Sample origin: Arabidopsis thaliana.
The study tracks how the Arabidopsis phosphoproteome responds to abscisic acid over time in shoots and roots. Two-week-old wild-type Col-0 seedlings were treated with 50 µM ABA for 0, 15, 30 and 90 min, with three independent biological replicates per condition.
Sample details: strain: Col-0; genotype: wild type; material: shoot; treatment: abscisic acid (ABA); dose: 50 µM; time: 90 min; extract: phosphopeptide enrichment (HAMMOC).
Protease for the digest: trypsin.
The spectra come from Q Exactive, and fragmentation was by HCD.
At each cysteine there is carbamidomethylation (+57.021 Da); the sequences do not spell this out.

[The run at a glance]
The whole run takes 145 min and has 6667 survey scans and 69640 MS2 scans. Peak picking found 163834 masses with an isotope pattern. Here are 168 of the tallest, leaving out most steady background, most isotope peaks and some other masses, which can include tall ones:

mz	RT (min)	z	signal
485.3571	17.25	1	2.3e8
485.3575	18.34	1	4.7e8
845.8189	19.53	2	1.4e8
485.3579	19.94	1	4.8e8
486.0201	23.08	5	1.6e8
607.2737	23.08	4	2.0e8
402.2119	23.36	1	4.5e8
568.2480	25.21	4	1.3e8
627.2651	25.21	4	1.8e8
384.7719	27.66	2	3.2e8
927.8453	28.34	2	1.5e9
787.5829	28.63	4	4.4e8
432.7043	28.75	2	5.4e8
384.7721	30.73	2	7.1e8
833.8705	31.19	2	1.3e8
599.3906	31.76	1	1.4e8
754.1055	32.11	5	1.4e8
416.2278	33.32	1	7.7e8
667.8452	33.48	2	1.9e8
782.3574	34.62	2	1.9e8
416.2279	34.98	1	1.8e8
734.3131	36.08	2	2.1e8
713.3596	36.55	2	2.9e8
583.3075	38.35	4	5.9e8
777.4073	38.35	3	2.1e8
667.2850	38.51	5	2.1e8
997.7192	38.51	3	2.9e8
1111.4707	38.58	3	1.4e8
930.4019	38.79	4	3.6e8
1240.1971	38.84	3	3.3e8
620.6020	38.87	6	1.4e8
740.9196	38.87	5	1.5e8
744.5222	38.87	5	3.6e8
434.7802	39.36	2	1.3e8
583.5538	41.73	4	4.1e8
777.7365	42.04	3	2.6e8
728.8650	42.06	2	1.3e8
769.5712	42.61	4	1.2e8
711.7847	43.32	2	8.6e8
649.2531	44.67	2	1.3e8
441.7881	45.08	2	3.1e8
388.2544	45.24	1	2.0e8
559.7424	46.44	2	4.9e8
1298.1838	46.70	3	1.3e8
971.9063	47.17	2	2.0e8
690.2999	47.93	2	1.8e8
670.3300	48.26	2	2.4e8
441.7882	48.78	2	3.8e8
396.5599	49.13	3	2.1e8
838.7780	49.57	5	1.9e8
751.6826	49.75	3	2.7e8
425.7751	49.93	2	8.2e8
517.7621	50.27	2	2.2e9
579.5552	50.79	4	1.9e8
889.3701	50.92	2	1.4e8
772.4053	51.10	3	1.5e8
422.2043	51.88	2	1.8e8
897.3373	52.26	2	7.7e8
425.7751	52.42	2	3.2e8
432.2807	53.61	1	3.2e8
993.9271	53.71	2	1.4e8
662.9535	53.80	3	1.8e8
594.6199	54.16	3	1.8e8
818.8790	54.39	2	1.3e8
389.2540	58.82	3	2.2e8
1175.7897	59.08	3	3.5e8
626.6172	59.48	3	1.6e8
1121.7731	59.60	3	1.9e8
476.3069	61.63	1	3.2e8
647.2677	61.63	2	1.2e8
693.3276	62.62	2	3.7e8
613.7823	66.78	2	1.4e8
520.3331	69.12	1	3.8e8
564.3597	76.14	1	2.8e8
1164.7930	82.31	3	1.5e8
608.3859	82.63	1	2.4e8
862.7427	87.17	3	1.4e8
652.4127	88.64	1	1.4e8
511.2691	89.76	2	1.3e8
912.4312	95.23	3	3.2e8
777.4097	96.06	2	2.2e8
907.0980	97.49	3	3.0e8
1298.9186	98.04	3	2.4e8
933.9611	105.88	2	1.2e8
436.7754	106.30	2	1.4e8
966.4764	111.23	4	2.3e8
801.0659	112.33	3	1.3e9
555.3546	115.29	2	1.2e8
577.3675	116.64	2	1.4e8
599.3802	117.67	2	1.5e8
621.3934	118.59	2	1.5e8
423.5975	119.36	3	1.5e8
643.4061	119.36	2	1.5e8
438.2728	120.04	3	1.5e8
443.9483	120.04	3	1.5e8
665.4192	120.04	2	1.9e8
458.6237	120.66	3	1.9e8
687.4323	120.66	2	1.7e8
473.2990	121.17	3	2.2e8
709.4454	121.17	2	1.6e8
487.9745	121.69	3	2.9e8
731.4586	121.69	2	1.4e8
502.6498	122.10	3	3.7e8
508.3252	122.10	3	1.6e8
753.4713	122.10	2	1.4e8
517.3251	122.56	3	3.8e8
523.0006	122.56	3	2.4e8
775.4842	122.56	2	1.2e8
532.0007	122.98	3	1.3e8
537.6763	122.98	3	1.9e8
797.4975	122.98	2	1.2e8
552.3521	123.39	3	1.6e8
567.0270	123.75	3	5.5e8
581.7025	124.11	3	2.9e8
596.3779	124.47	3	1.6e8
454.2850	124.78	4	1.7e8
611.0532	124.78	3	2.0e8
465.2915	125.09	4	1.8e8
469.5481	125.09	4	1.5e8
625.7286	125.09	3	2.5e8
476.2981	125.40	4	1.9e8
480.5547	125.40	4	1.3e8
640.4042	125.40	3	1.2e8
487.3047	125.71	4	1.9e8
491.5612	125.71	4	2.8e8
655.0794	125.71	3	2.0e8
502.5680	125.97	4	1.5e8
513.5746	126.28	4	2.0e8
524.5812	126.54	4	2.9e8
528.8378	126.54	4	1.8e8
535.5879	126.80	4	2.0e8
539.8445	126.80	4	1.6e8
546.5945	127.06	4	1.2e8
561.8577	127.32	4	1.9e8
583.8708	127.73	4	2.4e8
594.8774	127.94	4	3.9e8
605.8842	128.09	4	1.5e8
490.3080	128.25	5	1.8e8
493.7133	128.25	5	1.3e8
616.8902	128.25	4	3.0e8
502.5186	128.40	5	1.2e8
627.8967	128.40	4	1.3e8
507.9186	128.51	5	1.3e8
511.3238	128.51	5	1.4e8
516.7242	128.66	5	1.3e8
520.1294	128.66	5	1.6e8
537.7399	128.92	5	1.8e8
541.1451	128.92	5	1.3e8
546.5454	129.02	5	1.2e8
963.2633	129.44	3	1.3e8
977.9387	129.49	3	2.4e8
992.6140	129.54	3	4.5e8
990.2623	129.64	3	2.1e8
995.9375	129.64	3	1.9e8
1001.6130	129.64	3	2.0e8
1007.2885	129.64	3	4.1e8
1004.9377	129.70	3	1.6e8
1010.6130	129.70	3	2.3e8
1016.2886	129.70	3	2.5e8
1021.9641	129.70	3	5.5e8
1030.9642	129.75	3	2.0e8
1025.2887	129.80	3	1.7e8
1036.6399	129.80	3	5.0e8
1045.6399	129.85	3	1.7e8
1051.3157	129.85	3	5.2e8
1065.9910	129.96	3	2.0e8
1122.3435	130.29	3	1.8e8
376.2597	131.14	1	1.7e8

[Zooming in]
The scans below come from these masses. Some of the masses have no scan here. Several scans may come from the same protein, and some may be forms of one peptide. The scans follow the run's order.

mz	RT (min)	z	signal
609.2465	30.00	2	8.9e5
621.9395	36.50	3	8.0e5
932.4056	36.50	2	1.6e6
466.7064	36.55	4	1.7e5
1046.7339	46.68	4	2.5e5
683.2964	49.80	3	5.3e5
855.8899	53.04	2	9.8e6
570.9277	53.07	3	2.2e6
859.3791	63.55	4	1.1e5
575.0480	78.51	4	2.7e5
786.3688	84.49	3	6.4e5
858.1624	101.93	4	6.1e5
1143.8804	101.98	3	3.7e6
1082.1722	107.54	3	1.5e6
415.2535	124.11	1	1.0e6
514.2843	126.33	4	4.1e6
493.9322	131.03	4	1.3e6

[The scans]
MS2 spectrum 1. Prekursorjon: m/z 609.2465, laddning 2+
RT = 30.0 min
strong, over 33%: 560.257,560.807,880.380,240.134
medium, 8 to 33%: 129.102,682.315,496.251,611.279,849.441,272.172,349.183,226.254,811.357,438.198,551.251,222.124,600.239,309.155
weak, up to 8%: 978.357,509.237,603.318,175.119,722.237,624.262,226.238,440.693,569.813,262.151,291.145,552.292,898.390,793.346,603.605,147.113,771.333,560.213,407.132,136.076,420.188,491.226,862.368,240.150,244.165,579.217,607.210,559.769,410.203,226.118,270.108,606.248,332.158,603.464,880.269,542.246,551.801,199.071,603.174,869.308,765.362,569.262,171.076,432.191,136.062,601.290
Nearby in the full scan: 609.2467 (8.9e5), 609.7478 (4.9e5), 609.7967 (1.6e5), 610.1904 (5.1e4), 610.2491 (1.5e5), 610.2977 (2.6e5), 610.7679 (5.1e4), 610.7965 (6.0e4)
Interpreted peaks: 175.119: y1 | 262.151: y2 | 349.183: y3 | 496.251: y4 | 611.279: y5 | 682.315: y6 | 811.357: y7 | 978.357: y8 | 240.134: b2 | 407.132: b3 | 607.210: b5 | 722.237: b6 | 869.308: b7 | 332.158: y3-NH3 | 793.346: y7-H2O | 880.380: y8-H3PO4 | 440.693: y8-H3PO4++ | 222.124: b2-H2O | 309.155: b3-H3PO4 | 438.198: b4-H3PO4 | 509.237: b5-H3PO4 | 624.262: b6-H3PO4 | 771.333: b7-H3PO4 | 579.217: a5 | 560.257: prec-H3PO4++ | 600.239: prec-H2O++
Proposed sequence: [Gln->pyro-Glu]-QKS[Phospho]EADFSSR
Match confidence: secure, 99%

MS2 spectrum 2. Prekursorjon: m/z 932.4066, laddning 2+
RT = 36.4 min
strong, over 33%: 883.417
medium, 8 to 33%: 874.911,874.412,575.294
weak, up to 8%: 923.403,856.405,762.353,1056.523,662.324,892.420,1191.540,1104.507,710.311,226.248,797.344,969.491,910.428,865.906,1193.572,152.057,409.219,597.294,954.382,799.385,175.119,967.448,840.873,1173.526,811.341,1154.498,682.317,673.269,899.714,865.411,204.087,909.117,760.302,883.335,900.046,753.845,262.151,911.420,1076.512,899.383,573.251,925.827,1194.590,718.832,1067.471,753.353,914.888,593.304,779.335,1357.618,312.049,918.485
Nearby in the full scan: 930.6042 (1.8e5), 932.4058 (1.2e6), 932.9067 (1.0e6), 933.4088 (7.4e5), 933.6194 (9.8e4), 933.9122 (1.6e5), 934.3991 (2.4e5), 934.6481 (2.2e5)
Interpreted peaks: 175.119: y1 | 262.151: y2 | 409.219: y3 | 673.269: y5 | 760.302: y6 | 954.382: y8 | 1067.471: y9 | 1154.498: y10 | 811.341: y14++ | 573.251: b5 | 710.311: b6 | 797.344: b7 | 910.428: b8 | 967.448: b9 | 1104.507: b10 | 1191.540: b11 | 575.294: y5-H3PO4 | 662.324: y6-H3PO4 | 799.385: y7-H3PO4 | 856.405: y8-H3PO4 | 969.491: y9-H3PO4 | 1056.523: y10-H3PO4 | 1193.572: y11-H3PO4 | 597.294: y11-H3PO4++ | 718.832: y13-H3PO4++ | 762.353: y14-H3PO4++ | 779.335: b7-H2O | 892.420: b8-H2O | 1173.526: b11-H2O | 1357.618: b13-H3PO4 | 682.317: a6 | 1076.512: a10 | 883.417: prec-H3PO4++ | 923.403: prec-H2O++
Proposed sequence: LESNEHSLGHSPS[Phospho]FSR
Match confidence: probable, 90%
Other contenders: LESNEHSLGHS[Phospho]PSFSR [outside chance, 5%]

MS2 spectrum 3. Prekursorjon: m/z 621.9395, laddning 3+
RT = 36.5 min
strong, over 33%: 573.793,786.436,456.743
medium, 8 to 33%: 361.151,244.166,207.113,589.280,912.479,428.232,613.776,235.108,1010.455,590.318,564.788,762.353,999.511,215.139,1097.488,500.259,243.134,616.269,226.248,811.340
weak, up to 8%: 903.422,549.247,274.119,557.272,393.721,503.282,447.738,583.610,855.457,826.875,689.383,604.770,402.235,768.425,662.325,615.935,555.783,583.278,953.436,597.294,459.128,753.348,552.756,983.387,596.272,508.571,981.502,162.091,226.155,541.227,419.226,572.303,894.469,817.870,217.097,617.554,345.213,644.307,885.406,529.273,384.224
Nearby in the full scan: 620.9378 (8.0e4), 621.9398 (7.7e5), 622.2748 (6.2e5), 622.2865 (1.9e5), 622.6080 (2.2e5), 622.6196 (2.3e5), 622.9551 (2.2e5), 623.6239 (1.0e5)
Interpreted peaks: 811.340: y14++ | 541.227: y14+++ | 243.134: b2 | 552.756: b10++ | 662.325: y6-H3PO4 | 597.294: y11-H3PO4++ | 762.353: y14-H3PO4++ | 826.875: y15-H3PO4++ | 215.139: a2 | 589.280: prec-H3PO4+++ | 615.935: prec-H2O+++ | 616.269: prec-NH3+++
Proposed sequence: LESNEHSLGHS[Phospho]PSFSR
Match confidence: outside chance, 35%
Other contenders: LESNEHSLGHSPS[Phospho]FSR [outside chance, 30%]; LESNEHSLGHSPSFS[Phospho]R [outside chance, 20%]

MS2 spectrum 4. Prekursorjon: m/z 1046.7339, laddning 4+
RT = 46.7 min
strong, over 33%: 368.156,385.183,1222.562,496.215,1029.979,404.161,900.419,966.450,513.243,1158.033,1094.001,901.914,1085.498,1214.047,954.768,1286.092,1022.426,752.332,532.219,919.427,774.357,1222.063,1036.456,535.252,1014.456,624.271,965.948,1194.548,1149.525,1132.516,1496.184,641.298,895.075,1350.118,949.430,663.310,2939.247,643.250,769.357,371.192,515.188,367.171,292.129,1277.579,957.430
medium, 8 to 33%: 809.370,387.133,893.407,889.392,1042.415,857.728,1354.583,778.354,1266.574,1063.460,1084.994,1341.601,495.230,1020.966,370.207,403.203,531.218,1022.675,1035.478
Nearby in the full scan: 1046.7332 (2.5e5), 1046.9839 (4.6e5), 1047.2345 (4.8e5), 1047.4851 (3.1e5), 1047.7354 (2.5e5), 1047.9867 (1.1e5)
Interpreted peaks: 535.252: y4 | 663.310: y5 | 919.427: y7 | 1194.548: y9 | 385.183: b3 | 513.243: b4 | 641.298: b5 | 769.357: b6 | 901.914: b14++ | 965.948: b15++ | 1029.979: b16++ | 1094.001: b17++ | 1158.033: b18++ | 1222.063: b19++ | 1286.092: b20++ | 1350.118: b21++ | 370.207: y3-H2O | 371.192: y3-NH3 | 367.171: b3-H2O | 368.156: b3-NH3 | 495.230: b4-H2O | 496.215: b4-NH3 | 624.271: b5-NH3 | 752.332: b6-NH3 | 893.407: b14-NH3++ | 957.430: b15-NH3++ | 1020.966: b16-H2O++ | 1084.994: b17-H2O++ | 1085.498: b17-NH3++ | 1149.525: b18-NH3++ | 1277.579: b20-NH3++ | 1341.601: b21-NH3++ | 292.129: QY internal | 404.161: QQM[Oxidation] internal | 532.219: QQQM[Oxidation] internal | 966.450: b15++ isotope | 1222.562: b19++ isotope
Proposed sequence: QQQQQQQQQQQHQQQQQQQQQYQFQQQQM[Oxidation]QQL
Match confidence: secure, 99%

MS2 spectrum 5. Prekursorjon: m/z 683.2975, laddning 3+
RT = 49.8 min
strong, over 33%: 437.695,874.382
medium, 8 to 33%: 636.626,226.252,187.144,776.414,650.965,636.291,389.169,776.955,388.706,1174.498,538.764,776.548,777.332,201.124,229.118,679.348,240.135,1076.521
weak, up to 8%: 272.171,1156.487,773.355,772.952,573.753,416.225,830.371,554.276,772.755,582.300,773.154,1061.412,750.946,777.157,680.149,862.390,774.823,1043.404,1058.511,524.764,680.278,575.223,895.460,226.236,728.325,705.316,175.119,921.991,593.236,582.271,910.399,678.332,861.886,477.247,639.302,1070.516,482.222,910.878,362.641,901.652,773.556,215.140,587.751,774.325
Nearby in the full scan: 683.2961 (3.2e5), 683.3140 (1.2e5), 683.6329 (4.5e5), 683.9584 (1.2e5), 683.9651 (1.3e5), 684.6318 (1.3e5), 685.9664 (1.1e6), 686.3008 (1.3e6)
Interpreted peaks: 175.119: y1 | 416.225: y4 | 680.278: y6 | 777.332: y7 | 389.169: y7++ | 874.382: y8 | 437.695: y8++ | 728.325: y14++ | 593.236: b5 | 1061.412: b10 | 1174.498: b11 | 587.751: b11++ | 582.300: y6-H3PO4 | 679.348: y7-H3PO4 | 388.706: y8-H3PO4++ | 240.135: b2-H2O | 575.223: b5-H2O | 1043.404: b10-H2O | 482.222: b10-H3PO4++ | 1076.521: b11-H3PO4 | 1156.487: b11-H2O | 538.764: b11-H3PO4++ | 582.271: PPCGGL internal
Proposed sequence: EKS[Phospho]PAPPCGGLPPPS[Phospho]PSGR
Match confidence: probable, 90%

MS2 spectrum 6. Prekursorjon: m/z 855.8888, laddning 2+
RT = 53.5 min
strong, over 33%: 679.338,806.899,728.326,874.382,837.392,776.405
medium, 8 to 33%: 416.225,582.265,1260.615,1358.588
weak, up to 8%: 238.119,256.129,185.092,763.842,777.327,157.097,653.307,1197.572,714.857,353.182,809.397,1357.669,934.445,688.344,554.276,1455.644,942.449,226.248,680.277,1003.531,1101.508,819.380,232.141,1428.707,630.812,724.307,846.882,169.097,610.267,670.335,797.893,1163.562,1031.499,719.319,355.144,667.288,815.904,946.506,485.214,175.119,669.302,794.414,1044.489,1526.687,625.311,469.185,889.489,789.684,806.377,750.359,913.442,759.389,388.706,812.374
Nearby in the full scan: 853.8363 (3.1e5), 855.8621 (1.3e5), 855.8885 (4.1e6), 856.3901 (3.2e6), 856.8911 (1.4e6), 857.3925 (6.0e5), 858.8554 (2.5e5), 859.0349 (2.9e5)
Compared with scan 5, the neutral mass is about 337.11 Da lighter. Recurring here: scan 5's y1, y4, y6, y7, y8 and y14++. Shifted by that mass: scan 5's b5 to 256.129 (b3 here), b10 to 724.307 (b8 here), b11 to 837.392 (b9 here).
Interpreted peaks: 175.119: y1 | 232.141: y2 | 416.225: y4 | 680.277: y6 | 777.327: y7 | 874.382: y8 | 1044.489: y10 | 1101.508: y11 | 1358.588: y13 | 1455.644: y14 | 728.326: y14++ | 1526.687: y15 | 763.842: y15++ | 812.374: y16++ | 185.092: b2 | 256.129: b3 | 353.182: b4 | 610.267: b6 | 667.288: b7 | 724.307: b8 | 837.392: b9 | 934.445: b10 | 1031.499: b11 | 776.405: y8-H3PO4 | 388.706: y8-H3PO4++ | 889.489: y9-H3PO4 | 946.506: y10-H3PO4 | 1003.531: y11-H3PO4 | 1163.562: y12-H3PO4 | 1260.615: y13-H3PO4 | 630.812: y13-H3PO4++ | 1357.669: y14-H3PO4 | 679.338: y14-H3PO4++ | 719.319: y14-H2O++ | 1428.707: y15-H3PO4 | 714.857: y15-H3PO4++ | 238.119: b3-H2O | 819.380: b9-H2O | 1197.572: b13-H3PO4 | 157.097: a2 | 809.397: a9 | 806.899: prec-H3PO4++ | 846.882: prec-H2O++ | 169.097: PA internal | 355.144: PPC internal | 469.185: PPCGG internal
Proposed sequence: SPAPPCGGLPPPS[Phospho]PSGR
Match confidence: secure, 99%

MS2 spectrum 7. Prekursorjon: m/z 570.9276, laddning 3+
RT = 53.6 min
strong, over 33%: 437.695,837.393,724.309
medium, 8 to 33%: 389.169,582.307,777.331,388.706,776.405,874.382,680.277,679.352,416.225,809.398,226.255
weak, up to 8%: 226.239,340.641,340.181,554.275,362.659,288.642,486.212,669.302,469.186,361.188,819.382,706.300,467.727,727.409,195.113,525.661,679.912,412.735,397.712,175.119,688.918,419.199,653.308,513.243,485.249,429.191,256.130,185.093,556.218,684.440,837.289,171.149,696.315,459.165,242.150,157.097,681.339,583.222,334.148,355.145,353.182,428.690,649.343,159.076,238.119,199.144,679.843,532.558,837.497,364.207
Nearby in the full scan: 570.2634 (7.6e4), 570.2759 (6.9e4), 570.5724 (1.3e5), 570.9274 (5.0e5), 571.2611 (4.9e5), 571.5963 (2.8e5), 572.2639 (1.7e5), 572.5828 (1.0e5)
The same neutral mass as scan 6, at another charge and at about the same time. Shared peaks include scan 6's b4, b8, b9, y1, y4, y6, y7 and y8.
Interpreted peaks: 175.119: y1 | 416.225: y4 | 583.222: y5 | 680.277: y6 | 340.641: y6++ | 777.331: y7 | 389.169: y7++ | 874.382: y8 | 437.695: y8++ | 185.093: b2 | 256.130: b3 | 353.182: b4 | 724.309: b8 | 837.393: b9 | 485.249: y5-H3PO4 | 679.352: y7-H3PO4 | 340.181: y7-H3PO4++ | 776.405: y8-H3PO4 | 388.706: y8-H3PO4++ | 428.690: y8-H2O++ | 238.119: b3-H2O | 706.300: b8-H2O | 819.382: b9-H2O | 157.097: a2 | 696.315: a8 | 809.398: a9 | 195.113: PP internal | 355.145: PPC internal | 459.165: PPPS[Phospho] internal | 469.186: PPCGG internal | 556.218: PPPS[Phospho]P internal
Proposed sequence: SPAPPCGGLPPPS[Phospho]PSGR
Match confidence: secure, 98%

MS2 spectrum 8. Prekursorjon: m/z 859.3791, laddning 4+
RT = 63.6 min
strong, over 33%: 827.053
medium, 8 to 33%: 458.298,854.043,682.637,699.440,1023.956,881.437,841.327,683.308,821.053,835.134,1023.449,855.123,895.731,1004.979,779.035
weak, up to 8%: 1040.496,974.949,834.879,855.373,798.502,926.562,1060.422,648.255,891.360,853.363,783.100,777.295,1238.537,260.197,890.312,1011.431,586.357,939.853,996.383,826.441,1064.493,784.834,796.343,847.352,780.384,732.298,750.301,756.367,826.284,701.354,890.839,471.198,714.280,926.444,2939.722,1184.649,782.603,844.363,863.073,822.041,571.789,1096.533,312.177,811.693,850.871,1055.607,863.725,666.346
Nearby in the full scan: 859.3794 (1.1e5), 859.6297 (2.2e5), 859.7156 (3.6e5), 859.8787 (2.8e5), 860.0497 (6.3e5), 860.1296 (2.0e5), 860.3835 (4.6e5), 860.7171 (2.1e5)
Interpreted peaks: 312.177: y2 | 571.789: y9++ | 1023.449: y17++ | 682.637: y17+++ | 895.731: y24+++ | 750.301: b7 | 847.352: b8 | 732.298: b7-H2O | 834.879: prec-H3PO4++++ | 855.123: prec-NH3++++ | 835.134: prec-H3PO4++++ isotope | 855.373: prec-NH3++++ isotope | 1023.956: y17++ isotope
Proposed sequence: IPS[Phospho]PTSSPPPSSSSPPFHGSNS[Phospho]PDRGYIEHR
Match confidence: outside chance, 25%
Other contenders: IPSPTSS[Phospho]PPPSSSSPPFHGSNS[Phospho]PDRGYIEHR [outside chance, 10%]; IPS[Phospho]PTSSPPPSSSSPPFHGS[Phospho]NSPDRGYIEHR [outside chance, 5%]

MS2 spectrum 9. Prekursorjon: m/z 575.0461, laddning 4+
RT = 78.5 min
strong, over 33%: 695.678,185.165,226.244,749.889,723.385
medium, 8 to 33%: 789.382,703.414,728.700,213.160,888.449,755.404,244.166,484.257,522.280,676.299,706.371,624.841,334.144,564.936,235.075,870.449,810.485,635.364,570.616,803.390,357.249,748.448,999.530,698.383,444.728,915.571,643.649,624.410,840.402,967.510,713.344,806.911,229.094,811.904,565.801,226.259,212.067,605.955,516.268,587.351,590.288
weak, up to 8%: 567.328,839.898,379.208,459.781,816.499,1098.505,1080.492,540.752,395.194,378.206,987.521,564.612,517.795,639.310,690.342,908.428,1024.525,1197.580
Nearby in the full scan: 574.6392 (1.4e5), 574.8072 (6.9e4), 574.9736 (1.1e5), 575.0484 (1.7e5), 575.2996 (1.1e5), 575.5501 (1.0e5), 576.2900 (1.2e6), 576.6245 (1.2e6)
Interpreted peaks: 379.208: y3 | 516.268: y4 | 676.299: y5 | 789.382: y6 | 395.194: y6++ | 888.449: y7 | 444.728: y7++ | 987.521: y8 | 839.898: y15++ | 908.428: y16++ | 605.955: y16+++ | 643.649: y17+++ | 695.678: y19+++ | 728.700: y20+++ | 213.160: b2 | 185.165: a2 | 840.402: y15++ isotope
Proposed sequence: LVGVLHDTGSTETVVICHGFR
Match confidence: probable, 90%
Probably co-isolated: KLEAAGQGPFFGFQPK, charge 3, m/z 574.64; its peaks: 244.166: y2 | 698.383: b7 | 723.385: y6 | 755.404: b8 | 870.449: y7 | 967.510: y8 | 999.530: b10 | 1024.525: y9

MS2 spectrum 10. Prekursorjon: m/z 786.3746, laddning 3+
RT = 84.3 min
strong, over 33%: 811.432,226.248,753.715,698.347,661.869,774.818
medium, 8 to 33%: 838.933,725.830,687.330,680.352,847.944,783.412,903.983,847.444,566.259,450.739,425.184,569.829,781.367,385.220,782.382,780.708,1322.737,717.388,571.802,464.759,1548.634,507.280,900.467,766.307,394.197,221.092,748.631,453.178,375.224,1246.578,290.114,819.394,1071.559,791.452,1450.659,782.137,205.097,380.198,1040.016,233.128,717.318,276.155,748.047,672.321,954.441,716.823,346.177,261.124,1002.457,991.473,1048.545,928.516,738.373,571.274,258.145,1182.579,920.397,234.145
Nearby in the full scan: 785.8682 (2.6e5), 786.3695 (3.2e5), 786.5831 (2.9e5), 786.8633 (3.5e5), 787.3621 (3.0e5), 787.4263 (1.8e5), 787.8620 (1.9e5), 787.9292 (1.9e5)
Interpreted peaks: 276.155: y2 | 375.224: y3 | 791.452: y7 | 928.516: y8 | 464.759: y8++ | 569.829: y10++ | 1322.737: y12 | 661.869: y12++ | 783.412: y14++ | 847.444: y15++ | 903.983: y16++ | 221.092: b2 | 258.145: y2-H2O | 717.388: y13-H2O++ | 838.933: y15-NH3++ | 1048.545: y19-H3PO4++ | 290.114: b3-H3PO4 | 453.178: b4-H3PO4 | 566.259: b5-H3PO4 | 753.715: prec-H3PO4+++ | 780.708: prec-NH3+++ | 847.944: y15++ isotope
Proposed sequence: YGS[Phospho]YLQNEPSPLHTTTIVEK
Match confidence: secure, 99%

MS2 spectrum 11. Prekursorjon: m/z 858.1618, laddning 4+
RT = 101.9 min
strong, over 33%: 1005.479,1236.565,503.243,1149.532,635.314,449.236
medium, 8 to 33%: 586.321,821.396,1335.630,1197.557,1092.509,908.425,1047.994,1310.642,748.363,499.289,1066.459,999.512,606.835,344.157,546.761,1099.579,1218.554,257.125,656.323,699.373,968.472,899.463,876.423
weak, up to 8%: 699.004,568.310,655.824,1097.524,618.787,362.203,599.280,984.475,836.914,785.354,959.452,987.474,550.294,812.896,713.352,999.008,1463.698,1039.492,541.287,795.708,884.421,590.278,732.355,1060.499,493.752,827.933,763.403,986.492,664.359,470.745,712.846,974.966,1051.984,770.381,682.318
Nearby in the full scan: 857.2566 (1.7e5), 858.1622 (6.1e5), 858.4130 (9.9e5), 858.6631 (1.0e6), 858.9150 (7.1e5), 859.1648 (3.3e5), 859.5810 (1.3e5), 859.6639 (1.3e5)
Interpreted peaks: 362.203: y3 | 449.236: y4 | 635.314: y5 | 821.396: y6 | 908.425: y7 | 1005.479: y8 | 503.243: y8++ | 1092.509: y9 | 546.761: y9++ | 1149.532: y10 | 1236.565: y11 | 618.787: y11++ | 1335.630: y12 | 1463.698: y13 | 732.355: y13++ | 1060.499: y19++ | 499.289: b5 | 586.321: b6 | 1197.557: b11 | 599.280: b11++ | 1310.642: b12 | 655.824: b12++ | 712.846: b13++ | 748.363: b14++ | 876.423: b16++ | 1047.994: b19++ | 1097.524: b20++ | 987.474: y8-H2O | 1218.554: y11-H2O | 1051.984: y19-NH3++ | 568.310: b6-H2O | 899.463: b9-H3PO4 | 986.492: b10-H3PO4 | 1066.459: b10-H2O | 493.752: b10-H3PO4++ | 1099.579: b11-H3PO4 | 550.294: b11-H3PO4++ | 590.278: b11-H2O++ | 606.835: b12-H3PO4++ | 699.373: b14-H3PO4++ | 763.403: b15-H3PO4++ | 974.966: b18-H2O++ | 999.008: b19-H3PO4++ | 1039.492: b19-NH3++ | 257.125: QQ internal | 344.157: QQS internal | 656.323: b12++ isotope | 713.352: b13++ isotope | 999.512: b19-H3PO4++ isotope
Proposed sequence: GKLEASPS[Phospho]FSLLNAQQSQQVSGSPSWWSQSK
Match confidence: favoured, 80%
Other contenders: GKLEAS[Phospho]PSFSLLNAQQSQQVSGSPSWWSQSK [outside chance, 10%]; GKLEASPSFS[Phospho]LLNAQQSQQVSGSPSWWSQSK [outside chance, 5%]

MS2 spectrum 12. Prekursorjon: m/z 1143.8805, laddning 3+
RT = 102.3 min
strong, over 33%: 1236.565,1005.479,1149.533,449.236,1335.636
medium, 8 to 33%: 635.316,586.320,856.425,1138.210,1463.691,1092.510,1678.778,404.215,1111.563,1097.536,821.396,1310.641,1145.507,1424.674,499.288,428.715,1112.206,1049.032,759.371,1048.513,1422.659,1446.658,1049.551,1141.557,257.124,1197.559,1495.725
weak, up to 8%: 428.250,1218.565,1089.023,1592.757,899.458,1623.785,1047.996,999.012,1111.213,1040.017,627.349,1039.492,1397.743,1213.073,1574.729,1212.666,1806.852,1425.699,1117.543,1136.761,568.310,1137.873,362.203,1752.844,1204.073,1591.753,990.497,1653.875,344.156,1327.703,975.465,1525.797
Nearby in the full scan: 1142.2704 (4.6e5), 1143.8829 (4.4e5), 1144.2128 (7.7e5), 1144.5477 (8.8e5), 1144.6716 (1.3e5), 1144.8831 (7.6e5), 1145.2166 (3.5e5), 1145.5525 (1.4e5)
Interpreted peaks: 362.203: y3 | 449.236: y4 | 635.316: y5 | 821.396: y6 | 1005.479: y8 | 1092.510: y9 | 1149.533: y10 | 1236.565: y11 | 1335.636: y12 | 1463.691: y13 | 1591.753: y14 | 1678.778: y15 | 1806.852: y16 | 1422.659: y25++ | 428.250: b4 | 499.288: b5 | 586.320: b6 | 1197.559: b11 | 1310.641: b12 | 1424.674: b13 | 1495.725: b14 | 1623.785: b15 | 1047.996: b19++ | 1097.536: b20++ | 1213.073: b23++ | 1218.565: y11-H2O | 1446.658: y13-NH3 | 1574.729: y14-NH3 | 568.310: b6-H2O | 899.458: b9-H3PO4 | 1212.666: b12-H3PO4 | 1397.743: b14-H3PO4 | 1525.797: b15-H3PO4 | 1653.875: b16-H3PO4 | 975.465: b18-NH3++ | 999.012: b19-H3PO4++ | 1039.492: b19-NH3++ | 1089.023: b20-NH3++ | 1204.073: b23-H2O++ | 1111.213: prec-H3PO4+++ | 1137.873: prec-H2O+++ | 1138.210: prec-NH3+++ | 257.124: QQ internal | 344.156: QQS internal | 1592.757: y14 isotope
Proposed sequence: GKLEASPS[Phospho]FSLLNAQQSQQVSGSPSWWSQSK
Match confidence: uncertain, 55%
Other contenders: GKLEASPSFS[Phospho]LLNAQQSQQVSGSPSWWSQSK [uncertain, 40%]

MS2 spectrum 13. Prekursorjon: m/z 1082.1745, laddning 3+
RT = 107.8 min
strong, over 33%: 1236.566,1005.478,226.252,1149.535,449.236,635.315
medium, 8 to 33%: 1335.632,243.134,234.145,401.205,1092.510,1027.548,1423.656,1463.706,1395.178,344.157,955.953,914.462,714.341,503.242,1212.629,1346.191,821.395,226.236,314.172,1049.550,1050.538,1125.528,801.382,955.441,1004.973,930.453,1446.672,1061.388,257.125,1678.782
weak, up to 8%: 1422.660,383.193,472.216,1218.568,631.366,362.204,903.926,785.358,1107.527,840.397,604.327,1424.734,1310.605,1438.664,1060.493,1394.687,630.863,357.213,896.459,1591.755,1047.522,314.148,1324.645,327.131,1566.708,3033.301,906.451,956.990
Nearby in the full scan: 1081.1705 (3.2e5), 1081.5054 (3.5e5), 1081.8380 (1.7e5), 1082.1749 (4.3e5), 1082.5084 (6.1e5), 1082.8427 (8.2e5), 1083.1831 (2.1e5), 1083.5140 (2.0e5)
Interpreted peaks: 234.145: y2 | 362.204: y3 | 449.236: y4 | 635.315: y5 | 821.395: y6 | 1005.478: y8 | 503.242: y8++ | 1092.510: y9 | 1149.535: y10 | 1236.566: y11 | 1335.632: y12 | 1463.706: y13 | 1591.755: y14 | 1678.782: y15 | 903.926: y16++ | 1060.493: y19++ | 1422.660: y25++ | 243.134: b2 | 314.172: b3 | 401.205: b4 | 1125.528: b10 | 1310.605: b12 | 1438.664: b13 | 1566.708: b14 | 1446.672: y13-NH3 | 383.193: b4-H2O | 714.341: b7-H2O | 801.382: b8-H3PO4 | 914.462: b9-H3PO4 | 1027.548: b10-H3PO4 | 1212.629: b12-H3PO4 | 257.125: QQ internal | 314.148: NAQ internal | 344.157: QQS internal | 472.216: QQSQ internal
Proposed sequence: LEASPSFS[Phospho]LLNAQQSQQVSGSPSWWSQSK
Match confidence: uncertain, 55%
Other contenders: LEASPS[Phospho]FSLLNAQQSQQVSGSPSWWSQSK [uncertain, 40%]

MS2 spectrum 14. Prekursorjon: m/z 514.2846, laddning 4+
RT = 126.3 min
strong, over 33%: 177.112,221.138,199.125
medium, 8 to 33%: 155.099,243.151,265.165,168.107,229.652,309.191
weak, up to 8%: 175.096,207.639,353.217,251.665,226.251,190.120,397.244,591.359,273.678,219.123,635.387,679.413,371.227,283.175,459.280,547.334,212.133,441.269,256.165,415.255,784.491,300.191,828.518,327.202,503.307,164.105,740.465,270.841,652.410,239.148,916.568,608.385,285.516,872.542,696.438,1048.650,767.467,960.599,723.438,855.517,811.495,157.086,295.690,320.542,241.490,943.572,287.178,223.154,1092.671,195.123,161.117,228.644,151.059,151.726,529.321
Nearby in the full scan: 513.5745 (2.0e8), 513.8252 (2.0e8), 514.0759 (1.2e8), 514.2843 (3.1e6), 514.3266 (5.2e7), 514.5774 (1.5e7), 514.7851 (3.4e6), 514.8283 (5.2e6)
Interpreted peaks: no ion series assigned
Proposed sequence: no peptide assigned

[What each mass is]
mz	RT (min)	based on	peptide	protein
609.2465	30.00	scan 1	[Gln->pyro-Glu]-QKS[Phospho]EADFSSR	LysM domain-containing protein (A0A5S9Y2G4)
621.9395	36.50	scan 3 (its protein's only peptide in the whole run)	LESNEHSLGHS[Phospho]PSFSR (site uncertain)	MNM1 (rests on one peptide)
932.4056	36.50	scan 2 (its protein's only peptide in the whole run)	LESNEHSLGHSPS[Phospho]FSR (site uncertain)	MNM1 (rests on one peptide)
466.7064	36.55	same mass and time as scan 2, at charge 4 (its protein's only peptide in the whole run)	LESNEHSLGHSPS[Phospho]FSR (site uncertain)	MNM1 (rests on one peptide)
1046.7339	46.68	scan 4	QQQQQQQQQQQHQQQQQQQQQYQFQQQQM[Oxidation]QQL	POSF21
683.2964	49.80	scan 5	EKS[Phospho]PAPPCGGLPPPS[Phospho]PSGR	POSF21
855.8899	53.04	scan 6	SPAPPCGGLPPPS[Phospho]PSGR	POSF21
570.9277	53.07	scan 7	SPAPPCGGLPPPS[Phospho]PSGR	POSF21
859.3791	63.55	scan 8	IPS[Phospho]PTSSPPPSSSSPPFHGSNS[Phospho]PDRGYIEHR (only a guess)	LysM domain-containing protein (A0A5S9Y2G4), if the peptide is right
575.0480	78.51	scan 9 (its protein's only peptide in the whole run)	LVGVLHDTGSTETVVICHGFR	Putative esterase-like protein (Q9LYI2) (rests on one peptide)
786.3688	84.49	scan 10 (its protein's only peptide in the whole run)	YGS[Phospho]YLQNEPSPLHTTTIVEK	VHA-d1 (rests on one peptide)
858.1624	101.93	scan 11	GKLEASPS[Phospho]FSLLNAQQSQQVSGSPSWWSQSK (site uncertain)	NUP35
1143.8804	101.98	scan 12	GKLEASPS[Phospho]FSLLNAQQSQQVSGSPSWWSQSK (site uncertain)	NUP35
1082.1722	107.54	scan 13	LEASPSFS[Phospho]LLNAQQSQQVSGSPSWWSQSK (site uncertain)	NUP35
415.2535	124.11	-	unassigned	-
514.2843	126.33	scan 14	unassigned	-
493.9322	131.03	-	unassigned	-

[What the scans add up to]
- Scans 4, 5, 6 and 7: 3 peptides of Probable transcription factor PosF21 (POSF21, Q04088). These scans cover residues 4-22 and 342-373 of its 398 residues.
- Scans 11, 12 and 13: 2 peptides of Nuclear pore complex protein NUP35 (NUP35, O04326). These scans cover residues 104-134 of its 329 residues.